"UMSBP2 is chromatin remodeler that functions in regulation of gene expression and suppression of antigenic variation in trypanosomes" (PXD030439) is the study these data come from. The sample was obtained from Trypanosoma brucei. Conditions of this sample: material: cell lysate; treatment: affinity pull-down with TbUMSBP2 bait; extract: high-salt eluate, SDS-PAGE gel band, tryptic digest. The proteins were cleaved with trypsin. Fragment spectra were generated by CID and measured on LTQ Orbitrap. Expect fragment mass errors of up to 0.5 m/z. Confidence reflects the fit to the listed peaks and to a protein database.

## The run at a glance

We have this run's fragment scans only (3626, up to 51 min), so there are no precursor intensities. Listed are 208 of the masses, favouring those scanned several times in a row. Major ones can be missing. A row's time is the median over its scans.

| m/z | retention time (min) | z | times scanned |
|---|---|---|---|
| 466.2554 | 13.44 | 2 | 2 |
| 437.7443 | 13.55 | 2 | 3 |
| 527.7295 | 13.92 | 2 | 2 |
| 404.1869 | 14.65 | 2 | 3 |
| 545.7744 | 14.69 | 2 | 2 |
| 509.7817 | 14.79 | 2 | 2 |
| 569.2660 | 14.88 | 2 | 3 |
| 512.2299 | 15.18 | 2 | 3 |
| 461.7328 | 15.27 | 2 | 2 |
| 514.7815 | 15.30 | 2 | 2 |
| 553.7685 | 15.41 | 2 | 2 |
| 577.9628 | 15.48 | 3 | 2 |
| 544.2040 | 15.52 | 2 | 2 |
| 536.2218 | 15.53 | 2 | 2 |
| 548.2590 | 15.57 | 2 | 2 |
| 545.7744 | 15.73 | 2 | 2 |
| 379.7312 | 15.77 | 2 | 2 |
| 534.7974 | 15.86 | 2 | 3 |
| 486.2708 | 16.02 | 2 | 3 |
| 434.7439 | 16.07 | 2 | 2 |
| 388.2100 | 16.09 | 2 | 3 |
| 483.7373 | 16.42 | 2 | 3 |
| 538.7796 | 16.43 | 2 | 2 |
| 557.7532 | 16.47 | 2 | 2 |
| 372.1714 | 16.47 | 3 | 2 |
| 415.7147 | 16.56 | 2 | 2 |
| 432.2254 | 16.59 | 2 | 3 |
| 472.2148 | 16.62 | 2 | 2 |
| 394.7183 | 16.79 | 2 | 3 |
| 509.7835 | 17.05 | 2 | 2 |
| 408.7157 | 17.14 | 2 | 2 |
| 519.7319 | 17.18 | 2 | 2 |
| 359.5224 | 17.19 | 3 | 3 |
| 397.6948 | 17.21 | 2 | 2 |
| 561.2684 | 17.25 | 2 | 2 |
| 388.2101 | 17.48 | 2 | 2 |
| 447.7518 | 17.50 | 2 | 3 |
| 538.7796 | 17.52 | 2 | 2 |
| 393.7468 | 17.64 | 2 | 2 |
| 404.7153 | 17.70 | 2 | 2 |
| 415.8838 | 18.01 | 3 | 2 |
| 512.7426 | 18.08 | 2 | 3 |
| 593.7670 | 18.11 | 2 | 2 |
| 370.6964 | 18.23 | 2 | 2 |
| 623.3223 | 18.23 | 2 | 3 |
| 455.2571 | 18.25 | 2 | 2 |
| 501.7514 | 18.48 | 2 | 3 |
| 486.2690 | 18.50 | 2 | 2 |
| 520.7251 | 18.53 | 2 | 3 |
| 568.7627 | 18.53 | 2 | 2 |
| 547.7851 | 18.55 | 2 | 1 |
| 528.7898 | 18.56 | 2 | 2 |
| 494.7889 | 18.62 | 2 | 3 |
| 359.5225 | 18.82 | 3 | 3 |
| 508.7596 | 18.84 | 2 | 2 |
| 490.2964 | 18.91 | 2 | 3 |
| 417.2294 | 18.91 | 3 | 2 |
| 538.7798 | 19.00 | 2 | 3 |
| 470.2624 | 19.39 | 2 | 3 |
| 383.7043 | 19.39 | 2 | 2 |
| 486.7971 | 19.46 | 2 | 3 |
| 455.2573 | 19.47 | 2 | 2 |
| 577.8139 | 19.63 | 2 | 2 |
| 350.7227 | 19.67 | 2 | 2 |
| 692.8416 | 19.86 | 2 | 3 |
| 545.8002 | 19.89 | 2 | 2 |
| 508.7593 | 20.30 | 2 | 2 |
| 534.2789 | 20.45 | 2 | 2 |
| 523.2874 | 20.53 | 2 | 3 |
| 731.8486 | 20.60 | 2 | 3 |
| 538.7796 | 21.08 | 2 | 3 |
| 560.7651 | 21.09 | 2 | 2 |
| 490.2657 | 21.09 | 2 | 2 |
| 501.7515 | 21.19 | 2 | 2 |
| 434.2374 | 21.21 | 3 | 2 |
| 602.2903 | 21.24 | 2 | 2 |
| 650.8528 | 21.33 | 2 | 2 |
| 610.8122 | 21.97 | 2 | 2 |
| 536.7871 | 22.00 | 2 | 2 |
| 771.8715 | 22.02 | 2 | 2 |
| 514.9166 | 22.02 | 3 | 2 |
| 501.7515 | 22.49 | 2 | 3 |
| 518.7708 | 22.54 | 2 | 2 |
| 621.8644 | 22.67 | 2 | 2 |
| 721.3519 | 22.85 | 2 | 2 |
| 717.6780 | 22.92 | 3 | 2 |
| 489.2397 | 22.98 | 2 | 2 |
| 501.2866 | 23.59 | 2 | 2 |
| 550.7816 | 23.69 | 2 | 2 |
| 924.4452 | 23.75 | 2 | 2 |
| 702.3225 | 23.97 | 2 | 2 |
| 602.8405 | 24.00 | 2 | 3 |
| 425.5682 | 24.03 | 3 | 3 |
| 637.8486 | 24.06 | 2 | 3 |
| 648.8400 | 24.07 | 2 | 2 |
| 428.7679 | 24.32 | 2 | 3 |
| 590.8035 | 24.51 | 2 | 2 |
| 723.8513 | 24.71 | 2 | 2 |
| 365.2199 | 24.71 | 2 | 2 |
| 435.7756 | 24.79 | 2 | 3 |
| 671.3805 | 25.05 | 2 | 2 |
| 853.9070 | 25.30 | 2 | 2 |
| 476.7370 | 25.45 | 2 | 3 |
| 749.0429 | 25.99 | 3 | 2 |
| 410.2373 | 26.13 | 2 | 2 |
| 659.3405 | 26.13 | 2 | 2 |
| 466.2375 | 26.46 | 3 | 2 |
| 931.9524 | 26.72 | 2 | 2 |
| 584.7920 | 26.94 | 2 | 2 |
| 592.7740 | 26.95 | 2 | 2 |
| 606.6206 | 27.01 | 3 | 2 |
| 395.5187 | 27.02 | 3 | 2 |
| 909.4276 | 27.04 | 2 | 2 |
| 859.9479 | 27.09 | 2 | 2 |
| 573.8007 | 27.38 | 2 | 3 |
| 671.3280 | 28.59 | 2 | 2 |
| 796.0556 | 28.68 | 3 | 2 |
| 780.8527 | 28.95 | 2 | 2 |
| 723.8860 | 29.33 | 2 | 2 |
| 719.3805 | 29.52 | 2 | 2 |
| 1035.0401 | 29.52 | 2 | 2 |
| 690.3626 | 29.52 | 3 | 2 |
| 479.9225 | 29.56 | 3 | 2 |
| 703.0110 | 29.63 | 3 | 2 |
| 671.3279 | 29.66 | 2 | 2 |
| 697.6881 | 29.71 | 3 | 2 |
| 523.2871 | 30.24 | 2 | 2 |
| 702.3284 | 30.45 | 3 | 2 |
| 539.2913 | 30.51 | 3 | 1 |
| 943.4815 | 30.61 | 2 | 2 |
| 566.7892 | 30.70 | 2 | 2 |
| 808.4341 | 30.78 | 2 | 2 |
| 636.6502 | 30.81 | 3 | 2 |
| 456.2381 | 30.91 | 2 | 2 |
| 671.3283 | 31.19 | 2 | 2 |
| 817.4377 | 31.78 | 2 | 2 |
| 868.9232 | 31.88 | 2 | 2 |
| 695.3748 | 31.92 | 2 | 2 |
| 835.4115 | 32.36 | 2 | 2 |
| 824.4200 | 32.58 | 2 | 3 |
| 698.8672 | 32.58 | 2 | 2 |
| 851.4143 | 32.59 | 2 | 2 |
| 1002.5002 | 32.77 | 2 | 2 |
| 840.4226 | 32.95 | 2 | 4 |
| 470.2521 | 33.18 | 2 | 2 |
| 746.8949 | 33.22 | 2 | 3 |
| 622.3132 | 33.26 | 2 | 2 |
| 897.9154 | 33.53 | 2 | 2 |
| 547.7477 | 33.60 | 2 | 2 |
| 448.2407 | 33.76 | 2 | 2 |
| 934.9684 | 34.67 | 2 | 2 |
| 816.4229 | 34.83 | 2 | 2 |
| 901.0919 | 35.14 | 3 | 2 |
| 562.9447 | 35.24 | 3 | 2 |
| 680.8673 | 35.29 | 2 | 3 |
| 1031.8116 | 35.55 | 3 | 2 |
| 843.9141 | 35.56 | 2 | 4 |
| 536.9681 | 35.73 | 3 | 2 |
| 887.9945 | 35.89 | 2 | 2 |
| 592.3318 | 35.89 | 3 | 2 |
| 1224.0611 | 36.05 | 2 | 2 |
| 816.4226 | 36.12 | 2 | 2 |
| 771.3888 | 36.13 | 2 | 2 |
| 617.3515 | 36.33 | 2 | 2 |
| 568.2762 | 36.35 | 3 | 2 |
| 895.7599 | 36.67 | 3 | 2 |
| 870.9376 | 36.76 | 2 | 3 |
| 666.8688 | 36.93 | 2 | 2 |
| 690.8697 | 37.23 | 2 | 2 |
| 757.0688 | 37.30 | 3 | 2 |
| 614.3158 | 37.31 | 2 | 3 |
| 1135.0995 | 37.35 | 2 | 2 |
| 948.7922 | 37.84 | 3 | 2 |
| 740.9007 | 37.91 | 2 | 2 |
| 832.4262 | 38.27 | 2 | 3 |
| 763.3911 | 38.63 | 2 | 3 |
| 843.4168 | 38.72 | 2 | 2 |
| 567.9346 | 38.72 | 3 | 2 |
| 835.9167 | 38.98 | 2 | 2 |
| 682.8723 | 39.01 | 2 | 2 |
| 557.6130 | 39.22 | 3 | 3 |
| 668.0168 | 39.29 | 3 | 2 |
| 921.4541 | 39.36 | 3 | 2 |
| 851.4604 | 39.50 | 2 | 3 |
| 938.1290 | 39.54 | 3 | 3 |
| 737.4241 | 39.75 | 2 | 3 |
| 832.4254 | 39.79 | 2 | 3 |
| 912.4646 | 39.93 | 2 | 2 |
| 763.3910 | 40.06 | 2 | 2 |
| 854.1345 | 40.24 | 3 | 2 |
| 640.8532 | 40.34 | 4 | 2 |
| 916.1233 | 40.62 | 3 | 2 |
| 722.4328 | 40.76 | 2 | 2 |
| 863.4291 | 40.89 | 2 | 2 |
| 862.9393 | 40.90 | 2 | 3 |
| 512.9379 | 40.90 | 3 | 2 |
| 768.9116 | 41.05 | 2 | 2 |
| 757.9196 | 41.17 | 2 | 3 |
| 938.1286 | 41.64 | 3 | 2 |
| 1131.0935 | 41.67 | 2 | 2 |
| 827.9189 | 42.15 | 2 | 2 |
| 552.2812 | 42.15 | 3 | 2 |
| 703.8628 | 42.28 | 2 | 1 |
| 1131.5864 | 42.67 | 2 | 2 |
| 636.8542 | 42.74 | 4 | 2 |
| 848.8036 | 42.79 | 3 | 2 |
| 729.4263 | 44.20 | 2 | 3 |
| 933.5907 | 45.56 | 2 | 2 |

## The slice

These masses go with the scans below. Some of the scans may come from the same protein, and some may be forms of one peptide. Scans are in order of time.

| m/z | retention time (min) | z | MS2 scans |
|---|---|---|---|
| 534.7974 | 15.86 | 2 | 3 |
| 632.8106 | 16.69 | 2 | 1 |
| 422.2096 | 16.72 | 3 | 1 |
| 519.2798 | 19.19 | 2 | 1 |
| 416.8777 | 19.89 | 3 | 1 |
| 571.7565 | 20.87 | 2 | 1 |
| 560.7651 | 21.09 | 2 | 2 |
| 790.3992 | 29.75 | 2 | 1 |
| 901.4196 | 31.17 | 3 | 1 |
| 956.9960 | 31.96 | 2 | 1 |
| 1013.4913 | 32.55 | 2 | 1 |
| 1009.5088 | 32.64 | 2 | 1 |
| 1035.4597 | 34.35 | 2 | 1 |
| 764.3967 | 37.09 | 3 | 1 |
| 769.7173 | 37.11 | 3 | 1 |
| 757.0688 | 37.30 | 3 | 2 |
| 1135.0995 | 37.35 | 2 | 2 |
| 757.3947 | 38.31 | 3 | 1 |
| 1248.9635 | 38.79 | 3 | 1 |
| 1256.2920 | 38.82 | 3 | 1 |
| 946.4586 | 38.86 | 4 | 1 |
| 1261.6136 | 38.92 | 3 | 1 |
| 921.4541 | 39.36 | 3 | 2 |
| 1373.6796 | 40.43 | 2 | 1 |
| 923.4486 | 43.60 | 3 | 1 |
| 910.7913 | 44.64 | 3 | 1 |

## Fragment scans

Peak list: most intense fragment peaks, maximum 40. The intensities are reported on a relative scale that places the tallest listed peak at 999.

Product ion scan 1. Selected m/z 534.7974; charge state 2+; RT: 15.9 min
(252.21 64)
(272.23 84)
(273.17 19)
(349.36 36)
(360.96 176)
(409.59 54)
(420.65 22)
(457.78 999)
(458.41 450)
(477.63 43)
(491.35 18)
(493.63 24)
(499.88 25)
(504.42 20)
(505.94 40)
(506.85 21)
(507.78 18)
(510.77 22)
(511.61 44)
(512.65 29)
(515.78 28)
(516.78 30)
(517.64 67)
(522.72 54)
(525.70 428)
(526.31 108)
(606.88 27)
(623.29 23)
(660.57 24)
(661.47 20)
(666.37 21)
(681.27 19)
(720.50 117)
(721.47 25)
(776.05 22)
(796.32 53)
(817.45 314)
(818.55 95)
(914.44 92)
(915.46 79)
Best candidate: no reliable match

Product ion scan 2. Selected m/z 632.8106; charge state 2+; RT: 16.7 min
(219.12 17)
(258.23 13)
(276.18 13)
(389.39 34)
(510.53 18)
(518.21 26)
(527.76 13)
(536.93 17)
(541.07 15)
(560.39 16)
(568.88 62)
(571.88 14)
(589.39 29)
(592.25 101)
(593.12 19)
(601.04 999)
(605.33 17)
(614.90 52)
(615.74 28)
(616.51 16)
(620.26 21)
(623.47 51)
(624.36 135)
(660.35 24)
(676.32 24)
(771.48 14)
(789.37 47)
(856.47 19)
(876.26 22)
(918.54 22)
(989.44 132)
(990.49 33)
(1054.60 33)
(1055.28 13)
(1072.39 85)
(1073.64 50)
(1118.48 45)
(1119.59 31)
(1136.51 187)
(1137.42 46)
Best candidate: KM(ox)AEEAAELEK
Probability correct: 0.99
Other contenders: none
Source protein: ATP synthase subunit beta, mitochondrial (Tb427.03.1380, Q9GPE9)
Ion assignments:
389.39 → y3 +LEK
518.21 → y4 +E
589.39 → y5 +A
660.35 → y6 +A
789.37 → y7 +E
918.54 → y8 +E
1136.51 → y10 +M(ox)A
568.88 → y10++
605.33 → b5
676.32 → b6 +A
876.26 → b8 +AE
989.44 → y9 or b9
1137.42 → y10 isotope

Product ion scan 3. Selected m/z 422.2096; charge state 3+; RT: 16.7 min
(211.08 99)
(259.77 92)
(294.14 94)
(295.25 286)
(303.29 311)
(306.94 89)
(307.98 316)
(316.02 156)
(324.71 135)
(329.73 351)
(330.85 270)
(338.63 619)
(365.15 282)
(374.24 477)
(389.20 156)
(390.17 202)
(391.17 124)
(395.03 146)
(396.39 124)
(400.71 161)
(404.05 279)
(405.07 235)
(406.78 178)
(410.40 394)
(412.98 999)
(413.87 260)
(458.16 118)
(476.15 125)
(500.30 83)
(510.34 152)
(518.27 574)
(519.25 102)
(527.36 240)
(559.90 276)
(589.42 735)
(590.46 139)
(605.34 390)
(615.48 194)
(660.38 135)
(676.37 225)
Same neutral mass as scan 2, in a different charge state and at about the same time. Shared peaks include that scan's b5, b6, y3, y4, y5 and y6.
Best candidate: KM(ox)AEEAAELEK
Probability correct: 0.99
Other contenders: none
Source protein: ATP synthase subunit beta, mitochondrial (Tb427.03.1380, Q9GPE9)
Ion assignments:
389.20 → y3 +LEK
518.27 → y4 +E
259.77 → y4++
589.42 → y5 +A
295.25 → y5++
660.38 → y6 +A
605.34 → b5
303.29 → b5++
676.37 → b6 +A
338.63 → b6++
374.24 → b7++ +A
500.30 → y4-H2O
329.73 → b6-H2O++
559.90 → b10++ or y10-H2O++
519.25 → y4 isotope
590.46 → y5 isotope

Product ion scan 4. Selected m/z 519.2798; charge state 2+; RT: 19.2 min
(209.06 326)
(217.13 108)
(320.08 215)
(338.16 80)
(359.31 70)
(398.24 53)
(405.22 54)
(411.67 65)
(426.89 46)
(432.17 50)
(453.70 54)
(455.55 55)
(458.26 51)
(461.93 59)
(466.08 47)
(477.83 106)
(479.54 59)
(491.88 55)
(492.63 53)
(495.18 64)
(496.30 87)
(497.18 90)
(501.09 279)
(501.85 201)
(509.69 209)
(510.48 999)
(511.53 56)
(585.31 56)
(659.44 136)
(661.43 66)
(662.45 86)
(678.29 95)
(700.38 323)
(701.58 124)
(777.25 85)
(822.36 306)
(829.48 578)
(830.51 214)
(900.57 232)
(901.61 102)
Best candidate: HAEGGNLLAR
Probability correct: 0.99
Other contenders: none
Source protein: Uncharacterized protein (Tb06.5F5.460, Q583P8)
Ion assignments:
359.31 → y3 +LAR
700.38 → y7
829.48 → y8 +E
900.57 → y9 +A
209.06 → b2 +HA
338.16 → b3 +E
320.08 → b3-H2O
661.43 → b7-H2O
510.48 → precursor-H2O++
830.51 → y8 isotope
901.61 → y9 isotope

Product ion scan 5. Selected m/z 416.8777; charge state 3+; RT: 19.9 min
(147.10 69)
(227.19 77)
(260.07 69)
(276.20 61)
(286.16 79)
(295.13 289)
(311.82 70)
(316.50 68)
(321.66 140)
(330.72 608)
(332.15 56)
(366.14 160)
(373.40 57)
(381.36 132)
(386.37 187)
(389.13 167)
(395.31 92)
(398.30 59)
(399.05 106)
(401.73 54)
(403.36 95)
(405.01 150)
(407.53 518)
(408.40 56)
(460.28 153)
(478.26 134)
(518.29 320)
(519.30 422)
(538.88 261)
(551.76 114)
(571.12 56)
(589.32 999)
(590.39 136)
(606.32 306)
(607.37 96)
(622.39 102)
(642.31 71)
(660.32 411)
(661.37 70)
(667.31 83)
Relative to scan 2, this peptide measures about 16.00 Da lighter. Shared peaks include scan 2's y3, y4 and y5.
Best candidate: KMAEEAAELEK
Probability correct: 0.99
Other contenders: none
Source protein: ATP synthase subunit beta, mitochondrial (Tb427.03.1380, Q9GPE9)
Ion assignments:
147.10 → y1 +K
276.20 → y2 +E
389.13 → y3 +L
518.29 → y4 +E
589.32 → y5 +A
395.31 → y7++ +EA
260.07 → b2 +KM
366.14 → b7++
386.37 → y7-H2O++
478.26 → b9-H2O++
295.13 → y5++ or b5++
321.66 → b6-H2O++ or y6-H2O++
330.72 → y6++ or b6++
551.76 → b10++ or y10-H2O++
660.32 → y6 or b6
590.39 → y5 isotope

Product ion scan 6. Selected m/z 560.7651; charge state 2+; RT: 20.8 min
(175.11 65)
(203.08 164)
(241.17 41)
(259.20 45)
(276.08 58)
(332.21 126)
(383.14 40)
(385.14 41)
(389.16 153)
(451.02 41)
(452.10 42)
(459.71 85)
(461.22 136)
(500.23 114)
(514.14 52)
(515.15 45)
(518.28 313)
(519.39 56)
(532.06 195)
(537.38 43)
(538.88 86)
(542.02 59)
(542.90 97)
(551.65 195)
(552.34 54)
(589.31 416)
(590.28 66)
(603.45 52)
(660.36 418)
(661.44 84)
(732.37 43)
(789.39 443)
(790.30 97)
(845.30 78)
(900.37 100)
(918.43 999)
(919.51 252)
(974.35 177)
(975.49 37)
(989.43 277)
Relative to scan 5, the neutral mass is about 128.10 Da lighter. The peaks in common include that scan's y2, y3, y4 and y5.
Best candidate: MAEEAAELEK
Probability correct: 0.99
Other contenders: none
Source protein: ATP synthase subunit beta, mitochondrial (Tb427.03.1380, Q9GPE9)
Ion assignments:
276.08 → y2 +EK
389.16 → y3 +L
518.28 → y4 +E
589.31 → y5 +A
660.36 → y6 +A
789.39 → y7 +E
918.43 → y8 +E
459.71 → y8++
989.43 → y9 +A
203.08 → b2 +MA
332.21 → b3 +E
461.22 → b4 +E
532.06 → b5 +A
732.37 → b7 +AE
845.30 → b8 +L
974.35 → b9 +E
259.20 → y2-NH3
500.23 → y4-H2O
900.37 → y8-H2O
514.14 → b5-H2O
175.11 → a2
551.65 → precursor-H2O++
519.39 → y4 isotope
590.28 → y5 isotope
661.44 → y6 isotope
790.30 → y7 isotope
919.51 → y8 isotope
975.49 → b9 isotope

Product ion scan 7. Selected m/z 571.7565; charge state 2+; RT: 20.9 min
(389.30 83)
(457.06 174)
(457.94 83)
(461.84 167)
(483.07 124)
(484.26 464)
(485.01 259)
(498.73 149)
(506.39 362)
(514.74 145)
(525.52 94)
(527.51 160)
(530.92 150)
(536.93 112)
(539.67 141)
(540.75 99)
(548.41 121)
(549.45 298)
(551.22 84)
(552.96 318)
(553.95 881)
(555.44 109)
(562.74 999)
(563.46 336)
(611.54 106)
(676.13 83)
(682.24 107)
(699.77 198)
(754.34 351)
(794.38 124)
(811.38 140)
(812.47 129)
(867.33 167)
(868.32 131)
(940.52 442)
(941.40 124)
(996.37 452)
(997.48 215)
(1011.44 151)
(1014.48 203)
Compared with scan 6, the neutral mass is about 21.98 Da heavier. Recurring here: that scan's y3. Shifted by that mass: that scan's b4 to 483.07, b7 to 754.34, b8 to 867.33, b9 to 996.37, y7 to 811.38.
Best candidate: MAEEAAELEK with a sodium ion in place of a proton (+21.982 Da) (unlocalised)
Probability correct: 0.90
Other contenders: none
Source protein: ATP synthase subunit beta, mitochondrial (Tb427.03.1380, Q9GPE9)
Ion assignments:
389.30 → y3 +LEK
811.38 → y7
940.52 → y8 +E
1011.44 → y9 +A
506.39 → y9++
483.07 → b4
754.34 → b7 +AAE
867.33 → b8 +L
996.37 → b9 +E
794.38 → y7-NH3
562.74 → precursor-H2O++
941.40 → y8 isotope
997.48 → b9 isotope

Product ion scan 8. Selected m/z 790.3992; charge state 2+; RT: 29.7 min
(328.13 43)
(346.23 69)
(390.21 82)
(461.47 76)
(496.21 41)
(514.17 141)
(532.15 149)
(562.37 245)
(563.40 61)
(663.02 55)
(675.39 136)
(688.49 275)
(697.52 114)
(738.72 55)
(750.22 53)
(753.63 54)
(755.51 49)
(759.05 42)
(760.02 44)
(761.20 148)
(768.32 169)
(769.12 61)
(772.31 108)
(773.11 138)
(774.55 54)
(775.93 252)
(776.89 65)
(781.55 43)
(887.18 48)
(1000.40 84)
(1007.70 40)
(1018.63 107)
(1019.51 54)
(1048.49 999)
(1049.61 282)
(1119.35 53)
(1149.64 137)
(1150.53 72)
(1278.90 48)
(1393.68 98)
Best candidate: SVDETPYLITAGADK
Probability correct: 0.99
Other contenders: none
Source protein: Uncharacterized protein (Tb06.5F5.460, Q583P8)
Ion assignments:
390.21 → y4
461.47 → y5 +A
562.37 → y6 +T
675.39 → y7 +I
1048.49 → y10 +PYL
1149.64 → y11 +T
1393.68 → y13 +DE
697.52 → y13++
532.15 → b5
1018.63 → b9
1119.35 → b10 +T
688.49 → y13-H2O++
514.17 → b5-H2O
1000.40 → b9-H2O
781.55 → precursor-H2O++
563.40 → y6 isotope
1019.51 → b9 isotope
1049.61 → y10 isotope
1150.53 → y11 isotope

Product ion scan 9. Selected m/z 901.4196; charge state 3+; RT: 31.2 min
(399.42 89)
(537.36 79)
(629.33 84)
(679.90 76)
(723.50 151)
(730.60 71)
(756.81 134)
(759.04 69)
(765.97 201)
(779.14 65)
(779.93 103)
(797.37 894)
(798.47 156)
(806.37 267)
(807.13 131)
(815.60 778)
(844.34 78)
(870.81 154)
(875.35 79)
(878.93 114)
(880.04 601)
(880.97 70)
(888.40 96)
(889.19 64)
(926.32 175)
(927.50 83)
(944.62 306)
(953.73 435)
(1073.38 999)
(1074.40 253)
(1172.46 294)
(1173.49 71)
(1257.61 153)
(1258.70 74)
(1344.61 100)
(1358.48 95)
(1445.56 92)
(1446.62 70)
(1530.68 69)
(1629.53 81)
Best candidate: IYLYDEYGNLNC(cam)C(cam)ARFPFSATK
Probability correct: 0.30
Other contenders: DAVMC(cam)C(cam)HAAVEVTIAQHYNDQLR via the M+1 peak, probability 0.15
More than one sequence is compatible with the scan.
Source protein: GAF domain-containing protein (Tb04.5E12.1070, Q57ZZ5), if the peptide is right
Ion assignments, assuming the first:
1344.61 → y11
1358.48 → b11
679.90 → b11++
875.35 → b14++ +C(cam)C(cam)A
399.42 → y7++ or b6++
765.97 → y19-H2O+++ or y19-NH3+++
797.37 → y7 or b6
944.62 → b15-H2O++ or y16-H2O++
953.73 → y16++ or b15++

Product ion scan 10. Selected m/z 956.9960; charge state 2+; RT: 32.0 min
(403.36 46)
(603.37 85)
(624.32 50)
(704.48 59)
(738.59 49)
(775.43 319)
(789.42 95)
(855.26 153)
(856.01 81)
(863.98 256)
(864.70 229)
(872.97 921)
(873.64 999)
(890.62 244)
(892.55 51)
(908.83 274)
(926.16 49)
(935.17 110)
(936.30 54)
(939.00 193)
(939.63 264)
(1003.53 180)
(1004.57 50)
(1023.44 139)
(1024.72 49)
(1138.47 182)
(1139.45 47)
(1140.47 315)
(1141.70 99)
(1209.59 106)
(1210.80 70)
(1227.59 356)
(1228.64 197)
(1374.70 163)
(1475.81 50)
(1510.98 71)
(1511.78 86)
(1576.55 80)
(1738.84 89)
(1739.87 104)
Best candidate: PAPATTFSHLDATTVLDR
Probability correct: 0.99
Other contenders: none
Source protein: ATP synthase subunit beta, mitochondrial (Tb427.03.1380, Q9GPE9)
Ion assignments:
403.36 → y3 +LDR
603.37 → y5 +TV
704.48 → y6 +T
775.43 → y7 +A
890.62 → y8 +D
1003.53 → y9 +L
1140.47 → y10 +H
1227.59 → y11 +S
1374.70 → y12 +F
1475.81 → y13 +T
738.59 → y13++
872.97 → y16++ +PAT
908.83 → y17++ +A
1023.44 → b10
1138.47 → b11 +D
1209.59 → b12 +A
1738.84 → b17
863.98 → y16-H2O++
892.55 → b9-H2O
1004.57 → y9 isotope
1139.45 → b11 isotope
1228.64 → y11 isotope
1739.87 → b17 isotope

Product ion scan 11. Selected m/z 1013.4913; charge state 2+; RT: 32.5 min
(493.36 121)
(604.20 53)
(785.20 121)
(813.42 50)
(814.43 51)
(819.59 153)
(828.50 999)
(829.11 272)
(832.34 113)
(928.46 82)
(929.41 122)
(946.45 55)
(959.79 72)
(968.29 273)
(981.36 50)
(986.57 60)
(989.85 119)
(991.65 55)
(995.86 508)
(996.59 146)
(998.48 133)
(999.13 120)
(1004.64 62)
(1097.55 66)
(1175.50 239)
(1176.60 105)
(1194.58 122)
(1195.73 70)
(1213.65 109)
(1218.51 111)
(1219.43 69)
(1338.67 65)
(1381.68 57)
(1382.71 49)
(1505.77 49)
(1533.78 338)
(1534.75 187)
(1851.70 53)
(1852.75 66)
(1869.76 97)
Best candidate: unidentified

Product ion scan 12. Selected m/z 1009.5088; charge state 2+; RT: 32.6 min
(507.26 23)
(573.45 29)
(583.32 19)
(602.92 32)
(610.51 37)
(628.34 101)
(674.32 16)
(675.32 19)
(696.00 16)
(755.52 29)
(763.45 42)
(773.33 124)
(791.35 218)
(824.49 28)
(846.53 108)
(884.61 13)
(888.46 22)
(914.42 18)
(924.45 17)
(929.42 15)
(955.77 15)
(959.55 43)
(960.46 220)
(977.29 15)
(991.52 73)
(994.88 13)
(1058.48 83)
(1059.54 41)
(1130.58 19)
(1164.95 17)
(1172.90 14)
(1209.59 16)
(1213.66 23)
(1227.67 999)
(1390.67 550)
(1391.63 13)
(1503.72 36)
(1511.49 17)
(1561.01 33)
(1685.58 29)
Best candidate: AVAESGIYPAVNPLEC(pam)ASR
Probability correct: 0.70
Other contenders: none
Source protein: ATP synthase subunit beta, mitochondrial (Tb427.03.1380, Q9GPE9), if the peptide is right
Ion assignments:
507.26 → y4
846.53 → y7 +PLE
960.46 → y8 +N
1227.67 → y11 +PAV
1390.67 → y12 +Y
1503.72 → y13 +I
824.49 → y15++ +SG
628.34 → b7
791.35 → b8 +Y
888.46 → b9 +P
959.55 → b10 +A
1058.48 → b11 +V
1209.59 → y11-H2O
610.51 → b7-H2O
773.33 → b8-H2O
763.45 → a8
1391.63 → y12 isotope

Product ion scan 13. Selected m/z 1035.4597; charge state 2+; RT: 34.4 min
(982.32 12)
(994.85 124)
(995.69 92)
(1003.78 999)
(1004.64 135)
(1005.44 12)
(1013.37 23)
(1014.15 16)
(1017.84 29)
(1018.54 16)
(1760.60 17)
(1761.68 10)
Best candidate: unknown

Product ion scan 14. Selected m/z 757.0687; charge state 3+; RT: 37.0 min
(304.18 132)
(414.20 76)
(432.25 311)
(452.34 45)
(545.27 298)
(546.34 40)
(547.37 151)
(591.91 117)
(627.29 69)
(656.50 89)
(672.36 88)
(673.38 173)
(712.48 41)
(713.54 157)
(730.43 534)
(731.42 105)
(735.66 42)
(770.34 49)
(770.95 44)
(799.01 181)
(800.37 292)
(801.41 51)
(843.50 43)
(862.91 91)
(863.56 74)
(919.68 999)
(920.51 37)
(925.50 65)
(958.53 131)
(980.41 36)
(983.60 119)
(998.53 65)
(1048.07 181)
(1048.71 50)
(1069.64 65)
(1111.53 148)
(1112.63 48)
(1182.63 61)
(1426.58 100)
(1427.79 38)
Best candidate: IPAAVGYQPTLAEDLGQLQER
Probability correct: 0.99
Other contenders: none
Source protein: ATP synthase subunit beta, mitochondrial (Tb427.03.1380, Q9GPE9)
Ion assignments:
304.18 → y2 +ER
432.25 → y3 +Q
545.27 → y4 +L
673.38 → y5 +Q
730.43 → y6 +G
843.50 → y7 +L
958.53 → y8 +D
735.66 → y13++
452.34 → b5
672.36 → b7 +GY
800.37 → b8 +Q
998.53 → b10 +PT
1111.53 → b11 +L
1182.63 → b12 +A
591.91 → b12++
656.50 → b13++ +E
1426.58 → b14 +D
770.34 → b15++ +L
799.01 → b16++ +G
862.91 → b17++ +Q
919.68 → b18++ +L
983.60 → b19++ +Q
1048.07 → b20++ +E
414.20 → y3-H2O
712.48 → y6-H2O
627.29 → y11-H2O++
547.37 → b11-H2O++
546.34 → y4 isotope
731.42 → y6 isotope
801.41 → b8 isotope
1112.63 → b11 isotope

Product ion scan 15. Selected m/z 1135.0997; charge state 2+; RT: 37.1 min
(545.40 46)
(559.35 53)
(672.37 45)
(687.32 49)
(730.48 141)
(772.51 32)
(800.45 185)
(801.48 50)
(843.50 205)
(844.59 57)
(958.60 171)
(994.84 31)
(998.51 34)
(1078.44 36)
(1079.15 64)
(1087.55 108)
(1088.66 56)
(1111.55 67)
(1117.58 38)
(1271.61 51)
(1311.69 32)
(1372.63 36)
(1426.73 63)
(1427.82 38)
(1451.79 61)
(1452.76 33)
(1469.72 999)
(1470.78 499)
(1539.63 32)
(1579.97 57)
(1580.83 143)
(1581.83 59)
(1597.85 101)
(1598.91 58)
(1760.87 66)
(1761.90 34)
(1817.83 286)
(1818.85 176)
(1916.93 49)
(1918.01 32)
Same neutral mass as scan 14, at another charge and at about the same time. Shared peaks include scan 14's b8, b10, b11, b14, y4, y6, y7 and y8.
Best candidate: IPAAVGYQPTLAEDLGQLQER
Probability correct: 0.99
Other contenders: none
Source protein: ATP synthase subunit beta, mitochondrial (Tb427.03.1380, Q9GPE9)
Ion assignments:
545.40 → y4
730.48 → y6 +GQ
843.50 → y7 +L
958.60 → y8 +D
1087.55 → y9 +E
1271.61 → y11 +LA
1372.63 → y12 +T
687.32 → y12++
1469.72 → y13 +P
1597.85 → y14 +Q
1760.87 → y15 +Y
1817.83 → y16 +G
1916.93 → y17 +V
672.37 → b7
800.45 → b8 +Q
998.51 → b10 +PT
1111.55 → b11 +L
1311.69 → b13 +AE
1426.73 → b14 +D
1451.79 → y13-H2O
1580.83 → y14-NH3
772.51 → a8
801.48 → b8 isotope
844.59 → y7 isotope
1088.66 → y9 isotope
1427.82 → b14 isotope
1470.78 → y13 isotope
1581.83 → y14-NH3 isotope
1598.91 → y14 isotope
1761.90 → y15 isotope
1818.85 → y16 isotope
1918.01 → y17 isotope

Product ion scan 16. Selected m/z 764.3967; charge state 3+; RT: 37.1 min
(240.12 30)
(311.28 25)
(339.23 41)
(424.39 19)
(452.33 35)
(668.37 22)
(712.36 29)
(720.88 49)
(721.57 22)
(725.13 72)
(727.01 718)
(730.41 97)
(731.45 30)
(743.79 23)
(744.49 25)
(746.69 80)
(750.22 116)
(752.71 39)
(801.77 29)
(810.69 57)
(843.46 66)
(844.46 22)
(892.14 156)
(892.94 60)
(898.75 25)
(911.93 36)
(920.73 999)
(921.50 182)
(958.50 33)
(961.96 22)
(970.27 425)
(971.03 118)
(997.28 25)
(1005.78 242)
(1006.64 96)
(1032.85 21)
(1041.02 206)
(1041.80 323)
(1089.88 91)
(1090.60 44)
Compared with scan 15, this peptide measures about 21.98 Da heavier. Shared peaks include scan 15's y6, y7 and y8.
Best candidate: IPAAVGYQPTLAEDLGQLQER plus a sodium ion in place of a proton (+21.982 Da), site not determined
Probability correct: 0.90
Other contenders: none
Source protein: ATP synthase subunit beta, mitochondrial (Tb427.03.1380, Q9GPE9)
Ion assignments:
730.41 → y6
843.46 → y7 +L
958.50 → y8 +D
746.69 → y13++
810.69 → y14++ +Q
892.14 → y15++ +Y
920.73 → y16++ +G
970.27 → y17++ +V
1005.78 → y18++ +A
1041.02 → y19++ +A
1089.88 → y20++ +P
452.33 → b5
725.13 → b14++
712.36 → y6-H2O
731.45 → y6 isotope
844.46 → y7 isotope

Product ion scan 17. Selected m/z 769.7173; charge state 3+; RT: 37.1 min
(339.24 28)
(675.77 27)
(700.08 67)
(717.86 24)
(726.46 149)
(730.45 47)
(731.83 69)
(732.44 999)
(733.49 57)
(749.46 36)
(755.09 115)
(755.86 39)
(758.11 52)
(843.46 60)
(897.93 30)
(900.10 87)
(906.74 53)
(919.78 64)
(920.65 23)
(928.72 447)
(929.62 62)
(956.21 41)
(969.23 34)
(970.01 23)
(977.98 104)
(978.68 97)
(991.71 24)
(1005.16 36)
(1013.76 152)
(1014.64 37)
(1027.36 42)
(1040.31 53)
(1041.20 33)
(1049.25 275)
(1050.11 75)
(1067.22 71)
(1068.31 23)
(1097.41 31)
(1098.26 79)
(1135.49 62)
Best candidate: IPAAVGYQPTLAEDLGQLQER with a calcium ion in place of two protons (+37.947 Da) (unlocalised)
Probability correct: 0.40
Other contenders: none
Source protein: ATP synthase subunit beta, mitochondrial (Tb427.03.1380, Q9GPE9), if the peptide is right
Ion assignments:
730.45 → y6
843.46 → y7 +L
900.10 → y15++
928.72 → y16++ +G
977.98 → y17++ +V
1013.76 → y18++ +A
1049.25 → y19++ +A
732.44 → b14++
1067.22 → b20++

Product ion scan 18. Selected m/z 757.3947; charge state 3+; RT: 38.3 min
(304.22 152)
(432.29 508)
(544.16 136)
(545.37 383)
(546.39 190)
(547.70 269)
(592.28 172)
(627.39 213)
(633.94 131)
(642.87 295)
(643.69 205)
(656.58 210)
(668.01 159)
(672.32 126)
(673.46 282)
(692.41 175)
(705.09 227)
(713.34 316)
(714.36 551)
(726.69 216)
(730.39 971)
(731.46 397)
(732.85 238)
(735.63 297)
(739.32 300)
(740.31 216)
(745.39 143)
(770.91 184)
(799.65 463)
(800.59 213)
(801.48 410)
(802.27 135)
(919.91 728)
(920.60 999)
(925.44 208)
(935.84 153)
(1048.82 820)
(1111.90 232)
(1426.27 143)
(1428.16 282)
Relative to scan 15, this peptide measures about 0.98 Da heavier. Shared peaks include scan 15's b7, y4 and y6.
Best candidate: IPAAVGYQ(deam)PTLAEDLGQLQER
Probability correct: 0.85
Other contenders: none
Source protein: ATP synthase subunit beta, mitochondrial (Tb427.03.1380, Q9GPE9)
Ion assignments:
304.22 → y2 +ER
432.29 → y3 +Q
545.37 → y4 +L
673.46 → y5 +Q
730.39 → y6 +G
735.63 → y13++
672.32 → b7
801.48 → b8 +Q(deam)
592.28 → b12++
714.36 → b14++ +ED
770.91 → b15++ +L
799.65 → b16++ +G
919.91 → b18++ +QL
1048.82 → b20++ +QE
627.39 → y11-H2O++
731.46 → y6 isotope

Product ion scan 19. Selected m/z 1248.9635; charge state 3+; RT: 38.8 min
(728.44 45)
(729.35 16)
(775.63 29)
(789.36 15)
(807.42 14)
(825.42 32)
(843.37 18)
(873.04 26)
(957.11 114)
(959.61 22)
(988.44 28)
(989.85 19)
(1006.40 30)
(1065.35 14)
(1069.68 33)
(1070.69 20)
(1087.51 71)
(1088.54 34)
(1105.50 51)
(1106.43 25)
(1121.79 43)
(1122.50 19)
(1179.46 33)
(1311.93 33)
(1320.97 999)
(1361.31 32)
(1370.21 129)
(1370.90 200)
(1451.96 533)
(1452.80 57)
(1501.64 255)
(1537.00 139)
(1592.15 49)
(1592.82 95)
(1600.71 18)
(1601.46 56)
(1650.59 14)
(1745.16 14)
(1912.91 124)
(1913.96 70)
Best candidate: GSITSVQAVYVPADDITDPAPATTFSHLDATTVLDR
Probability correct: 0.90
Other contenders: none
Source protein: ATP synthase subunit beta, mitochondrial (Tb427.03.1380, Q9GPE9)
Ion assignments:
873.04 → y16++
1912.91 → y18 +PA
957.11 → y18++
1121.79 → y21++ +ITD
1179.46 → y22++ +D
1320.97 → y25++ +PAD
1370.21 → y26++ +V
1451.96 → y27++ +Y
1501.64 → y28++ +V
1537.00 → y29++ +A
843.37 → b9
1006.40 → b10 +Y
1105.50 → b11 +V
1361.31 → y26-H2O++
825.42 → b9-H2O
988.44 → b10-H2O
1087.51 → b11-H2O
1106.43 → b11 isotope
1913.96 → y18 isotope

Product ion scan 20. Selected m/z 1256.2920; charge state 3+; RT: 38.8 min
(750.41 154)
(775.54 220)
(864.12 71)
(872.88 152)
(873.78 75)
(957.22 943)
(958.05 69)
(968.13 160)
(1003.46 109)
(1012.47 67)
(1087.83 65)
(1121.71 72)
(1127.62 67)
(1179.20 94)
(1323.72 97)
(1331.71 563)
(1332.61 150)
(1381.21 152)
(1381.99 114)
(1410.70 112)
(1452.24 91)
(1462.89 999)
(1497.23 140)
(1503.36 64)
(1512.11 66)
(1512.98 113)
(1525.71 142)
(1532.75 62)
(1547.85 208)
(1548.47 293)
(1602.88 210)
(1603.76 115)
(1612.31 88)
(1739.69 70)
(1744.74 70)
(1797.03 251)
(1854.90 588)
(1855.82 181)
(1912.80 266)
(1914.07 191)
Best candidate: GSITSVQAVYVPADDITDPAPATTFSHLDATTVLDR, carrying a sodium ion in place of a proton (+21.982 Da) at an undetermined site
Probability correct: 0.40
Other contenders: none
Source protein: ATP synthase subunit beta, mitochondrial (Tb427.03.1380, Q9GPE9), if the peptide is right
Ion assignments:
775.54 → y7
1003.46 → y9 +LD
1744.74 → y16
872.88 → y16++
1912.80 → y18 +PA
957.22 → y18++
1121.71 → y21++ +ITD
1179.20 → y22++ +D
1331.71 → y25++ +PAD(na)
1381.21 → y26++ +V
1462.89 → y27++ +Y
1512.11 → y28++ +V
1547.85 → y29++ +A
1410.70 → b14
1525.71 → b15 +D
1854.90 → b18 +ITD
1012.47 → b20++ +PA
1797.03 → b35++
1503.36 → y28-H2O++
1602.88 → y30-H2O++
1855.82 → b18 isotope

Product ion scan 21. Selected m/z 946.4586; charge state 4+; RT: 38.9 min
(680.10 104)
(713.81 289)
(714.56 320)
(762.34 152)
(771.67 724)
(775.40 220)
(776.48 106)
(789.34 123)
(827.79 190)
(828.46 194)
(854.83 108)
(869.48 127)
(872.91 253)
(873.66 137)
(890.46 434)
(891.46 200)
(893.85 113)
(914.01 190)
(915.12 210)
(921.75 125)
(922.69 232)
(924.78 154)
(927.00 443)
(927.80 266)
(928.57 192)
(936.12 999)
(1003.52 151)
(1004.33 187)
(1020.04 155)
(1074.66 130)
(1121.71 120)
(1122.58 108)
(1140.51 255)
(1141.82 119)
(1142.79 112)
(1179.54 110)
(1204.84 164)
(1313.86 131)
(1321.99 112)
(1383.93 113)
Best candidate: GSITSVQAVYVPADDITDPAPATTFSHLDATTVLDR with a calcium ion in place of two protons (+37.947 Da) (unlocalised)
Probability correct: 0.40
Other contenders: none
Source protein: ATP synthase subunit beta, mitochondrial (Tb427.03.1380, Q9GPE9), if the peptide is right
Ion assignments:
775.40 → y7
890.46 → y8 +D
1003.52 → y9 +L
1140.51 → y10 +H
872.91 → y16++
1121.71 → y21++
1179.54 → y22++ +D
936.12 → b18++
1020.04 → b20++ +PA
1321.99 → b26++
927.00 → b18-H2O++
776.48 → y7 isotope
891.46 → y8 isotope

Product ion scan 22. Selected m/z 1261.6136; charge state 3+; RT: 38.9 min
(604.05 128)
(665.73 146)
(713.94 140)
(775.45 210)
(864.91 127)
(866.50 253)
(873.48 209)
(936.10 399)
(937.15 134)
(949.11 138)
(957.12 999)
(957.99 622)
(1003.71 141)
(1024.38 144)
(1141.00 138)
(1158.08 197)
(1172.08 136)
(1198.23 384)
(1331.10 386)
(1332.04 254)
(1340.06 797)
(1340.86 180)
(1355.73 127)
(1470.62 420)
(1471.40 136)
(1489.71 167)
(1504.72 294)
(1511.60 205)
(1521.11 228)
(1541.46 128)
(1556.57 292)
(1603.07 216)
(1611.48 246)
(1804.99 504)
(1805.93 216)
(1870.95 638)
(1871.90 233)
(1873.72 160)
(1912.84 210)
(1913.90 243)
Best candidate: GSITSVQAVYVPADDITDPAPATTFSHLDATTVLDR with a calcium ion in place of two protons (+37.947 Da); the site is not settled
Probability correct: 0.40
Other contenders: none
Source protein: ATP synthase subunit beta, mitochondrial (Tb427.03.1380, Q9GPE9), if the peptide is right
Ion assignments:
775.45 → y7
1003.71 → y9 +LD
1912.84 → y18
957.12 → y18++
1141.00 → y21++ +ITD(ca)
1198.23 → y22++ +D
1340.06 → y25++ +PAD
1470.62 → y27++ +YV
1870.95 → b18
936.10 → b18++
1504.72 → b29++
1804.99 → b35++
1871.90 → b18 isotope
1913.90 → y18 isotope

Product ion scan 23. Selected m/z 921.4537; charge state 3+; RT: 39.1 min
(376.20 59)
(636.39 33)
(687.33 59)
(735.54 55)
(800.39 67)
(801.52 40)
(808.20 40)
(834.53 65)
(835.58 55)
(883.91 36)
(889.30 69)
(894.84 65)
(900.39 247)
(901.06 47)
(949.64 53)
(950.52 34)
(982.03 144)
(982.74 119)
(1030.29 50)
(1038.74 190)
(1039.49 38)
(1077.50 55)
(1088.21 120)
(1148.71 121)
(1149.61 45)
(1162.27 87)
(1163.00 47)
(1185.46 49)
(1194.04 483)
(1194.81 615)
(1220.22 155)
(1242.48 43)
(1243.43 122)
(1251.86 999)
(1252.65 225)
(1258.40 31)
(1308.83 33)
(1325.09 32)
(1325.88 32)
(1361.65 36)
Best candidate: IM(ox)DPDVISVDHYNVAQDVVQM(ox)LTK
Probability correct: 0.99
Other contenders: none
Source protein: ATP synthase subunit beta, mitochondrial (Tb427.03.1380, Q9GPE9)
Ion assignments:
636.39 → y5
735.54 → y6 +V
834.53 → y7 +V
949.64 → y8 +D
1077.50 → y9 +Q
1148.71 → y10 +A
1361.65 → y12 +NV
889.30 → y15++ +DHY
982.03 → y17++ +SV
1038.74 → y18++ +I
1088.21 → y19++ +V
1194.04 → y21++ +PD
1251.86 → y22++ +D
1325.09 → y23++ +M(ox)
883.91 → y23+++
376.20 → b3 +IM(ox)D
687.33 → b6 +PDV
800.39 → b7 +I
808.20 → b14++
1258.40 → b22++
1308.83 → b23++ +T
801.52 → b7 isotope
950.52 → y8 isotope
1149.61 → y10 isotope

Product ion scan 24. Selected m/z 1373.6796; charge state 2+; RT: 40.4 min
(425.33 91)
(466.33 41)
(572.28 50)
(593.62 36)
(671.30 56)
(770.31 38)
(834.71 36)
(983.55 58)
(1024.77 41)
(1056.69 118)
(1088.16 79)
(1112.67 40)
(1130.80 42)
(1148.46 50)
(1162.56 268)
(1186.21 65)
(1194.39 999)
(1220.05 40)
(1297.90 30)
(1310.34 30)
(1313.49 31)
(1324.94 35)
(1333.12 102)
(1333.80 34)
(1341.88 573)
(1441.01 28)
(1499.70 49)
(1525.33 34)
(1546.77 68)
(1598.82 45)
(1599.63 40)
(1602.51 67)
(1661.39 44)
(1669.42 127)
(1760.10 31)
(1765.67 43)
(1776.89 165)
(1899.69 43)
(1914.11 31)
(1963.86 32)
Relative to scan 23, the neutral mass is about 15.99 Da lighter. Recurring here: scan 23's y10, y19++ and y21++. Shifted by that mass: scan 23's b6 to 671.30.
Best candidate: IMDPDVISVDHYNVAQDVVQM(ox)LTK
Probability correct: 0.90
Other contenders: none
Source protein: ATP synthase subunit beta, mitochondrial (Tb427.03.1380, Q9GPE9)
Ion assignments:
1148.46 → y10
1776.89 → y15
1088.16 → y19++
1194.39 → y21++ +PD
572.28 → b5
671.30 → b6 +V
1499.70 → b13
1598.82 → b14 +V
1599.63 → b14 isotope

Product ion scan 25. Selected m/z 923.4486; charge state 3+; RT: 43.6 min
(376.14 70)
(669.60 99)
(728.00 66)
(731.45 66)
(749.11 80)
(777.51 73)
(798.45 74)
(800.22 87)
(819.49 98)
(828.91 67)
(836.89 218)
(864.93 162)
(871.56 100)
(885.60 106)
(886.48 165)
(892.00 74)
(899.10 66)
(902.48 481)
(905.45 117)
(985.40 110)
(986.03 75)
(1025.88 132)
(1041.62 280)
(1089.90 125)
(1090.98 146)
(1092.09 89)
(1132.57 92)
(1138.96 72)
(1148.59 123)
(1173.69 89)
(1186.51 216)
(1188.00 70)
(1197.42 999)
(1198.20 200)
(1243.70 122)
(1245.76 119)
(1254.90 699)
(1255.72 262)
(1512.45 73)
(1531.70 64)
Best candidate: IM(ox)DPDVISVDHYNVAQDVVQMLTK with a sodium ion in place of a proton (+21.982 Da) (unlocalised)
Probability correct: 0.40
Other contenders: none
Source protein: ATP synthase subunit beta, mitochondrial (Tb427.03.1380, Q9GPE9), if the peptide is right
Ion assignments:
1132.57 → y10
892.00 → y15++
985.40 → y17++ +SV
1041.62 → y18++ +I
1090.98 → y19++ +V
728.00 → y19+++
1148.59 → y20++ +D
1197.42 → y21++ +P
798.45 → y21+++
1254.90 → y22++ +D
836.89 → y22+++
376.14 → b3 +IM(ox)D
800.22 → b7
1025.88 → b18++
1138.96 → b20++ +VQ
1188.00 → y21-H2O++
1245.76 → y22-H2O++

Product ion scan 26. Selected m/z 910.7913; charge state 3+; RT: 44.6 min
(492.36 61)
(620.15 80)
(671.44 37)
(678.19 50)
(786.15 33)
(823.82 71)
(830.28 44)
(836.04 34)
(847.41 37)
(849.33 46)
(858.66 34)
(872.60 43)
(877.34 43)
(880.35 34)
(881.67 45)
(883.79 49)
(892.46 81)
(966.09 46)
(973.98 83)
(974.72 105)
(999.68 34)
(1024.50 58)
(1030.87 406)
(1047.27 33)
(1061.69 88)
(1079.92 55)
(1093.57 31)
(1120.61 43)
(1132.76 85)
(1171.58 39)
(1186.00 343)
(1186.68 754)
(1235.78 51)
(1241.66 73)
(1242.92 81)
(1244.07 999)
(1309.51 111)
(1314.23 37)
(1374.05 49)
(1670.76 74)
Best candidate: IMDPDVISVDHYNVAQDVVQMLTK
Probability correct: 0.99
Other contenders: none
Source protein: ATP synthase subunit beta, mitochondrial (Tb427.03.1380, Q9GPE9)
Ion assignments:
492.36 → y4
620.15 → y5 +Q
1061.69 → y9
1132.76 → y10 +A
973.98 → y17++
1030.87 → y18++ +I
1244.07 → y22++
1309.51 → y23++ +M
671.44 → b6
1047.27 → b19-H2O++
1186.00 → b21++ or y21++

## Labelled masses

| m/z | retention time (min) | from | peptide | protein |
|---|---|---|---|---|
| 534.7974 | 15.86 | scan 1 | not assigned | - |
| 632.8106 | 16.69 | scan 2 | KM(ox)AEEAAELEK | Tb427.03.1380 |
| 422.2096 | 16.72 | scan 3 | KM(ox)AEEAAELEK | Tb427.03.1380 |
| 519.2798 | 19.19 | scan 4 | HAEGGNLLAR | Tb06.5F5.460 |
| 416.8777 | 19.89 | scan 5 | KMAEEAAELEK | Tb427.03.1380 |
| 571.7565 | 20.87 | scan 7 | MAEEAAELEK with a sodium ion in place of a proton (+21.982 Da) (unlocalised) | Tb427.03.1380 |
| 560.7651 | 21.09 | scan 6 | MAEEAAELEK | Tb427.03.1380 |
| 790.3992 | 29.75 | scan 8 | SVDETPYLITAGADK | Tb06.5F5.460 |
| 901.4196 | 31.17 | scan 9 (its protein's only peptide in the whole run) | IYLYDEYGNLNC(cam)C(cam)ARFPFSATK (only a guess) | GAF domain-containing protein (Q57ZZ5), if the peptide is right (rests on one peptide) |
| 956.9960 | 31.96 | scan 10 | PAPATTFSHLDATTVLDR | Tb427.03.1380 |
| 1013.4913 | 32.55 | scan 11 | not assigned | - |
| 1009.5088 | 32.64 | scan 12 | AVAESGIYPAVNPLEC(pam)ASR (uncertain) | Tb427.03.1380, if the peptide is right |
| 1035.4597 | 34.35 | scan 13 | not assigned | - |
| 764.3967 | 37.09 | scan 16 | IPAAVGYQPTLAEDLGQLQER with a sodium ion in place of a proton (+21.982 Da) (unlocalised) | Tb427.03.1380 |
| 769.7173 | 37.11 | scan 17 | IPAAVGYQPTLAEDLGQLQER with a calcium ion in place of two protons (+37.947 Da); the site is not settled (only a guess) | Tb427.03.1380, if the peptide is right |
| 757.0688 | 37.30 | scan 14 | IPAAVGYQPTLAEDLGQLQER | Tb427.03.1380 |
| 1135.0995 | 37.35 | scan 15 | IPAAVGYQPTLAEDLGQLQER | Tb427.03.1380 |
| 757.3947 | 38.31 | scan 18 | IPAAVGYQ(deam)PTLAEDLGQLQER | Tb427.03.1380 |
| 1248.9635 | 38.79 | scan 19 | GSITSVQAVYVPADDITDPAPATTFSHLDATTVLDR | Tb427.03.1380 |
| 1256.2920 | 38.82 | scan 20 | GSITSVQAVYVPADDITDPAPATTFSHLDATTVLDR with a sodium ion in place of a proton (+21.982 Da); the site is not settled (only a guess) | Tb427.03.1380, if the peptide is right |
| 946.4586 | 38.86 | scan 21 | GSITSVQAVYVPADDITDPAPATTFSHLDATTVLDR, carrying a calcium ion in place of two protons (+37.947 Da) at an undetermined site (only a guess) | Tb427.03.1380, if the peptide is right |
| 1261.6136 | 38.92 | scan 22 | GSITSVQAVYVPADDITDPAPATTFSHLDATTVLDR with a calcium ion in place of two protons (+37.947 Da) (unlocalised) (only a guess) | Tb427.03.1380, if the peptide is right |
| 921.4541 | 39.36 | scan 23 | IM(ox)DPDVISVDHYNVAQDVVQM(ox)LTK | Tb427.03.1380 |
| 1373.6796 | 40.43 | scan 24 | IMDPDVISVDHYNVAQDVVQM(ox)LTK | Tb427.03.1380 |
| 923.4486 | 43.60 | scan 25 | IM(ox)DPDVISVDHYNVAQDVVQMLTK with a sodium ion in place of a proton (+21.982 Da) (unlocalised) (only a guess) | Tb427.03.1380, if the peptide is right |
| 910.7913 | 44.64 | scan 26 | IMDPDVISVDHYNVAQDVVQMLTK | Tb427.03.1380 |

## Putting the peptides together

- Scans 2, 3, 5, 6, 7, 10, 14, 15, 16, 18, 19, 23, 24 and 26: 6 peptides of ATP synthase subunit beta, mitochondrial (Tb427.03.1380, Q9GPE9). These scans cover residues 301-321, 328-363, 383-406 and 498-508 of its 519 residues. Scans 12, 17, 20, 21, 22 and 25 may belong here too.
- Scans 4 and 8: 2 peptides of Uncharacterized protein (Tb06.5F5.460, Q583P8). These scans cover residues 86-95 and 352-366 of its 455 residues.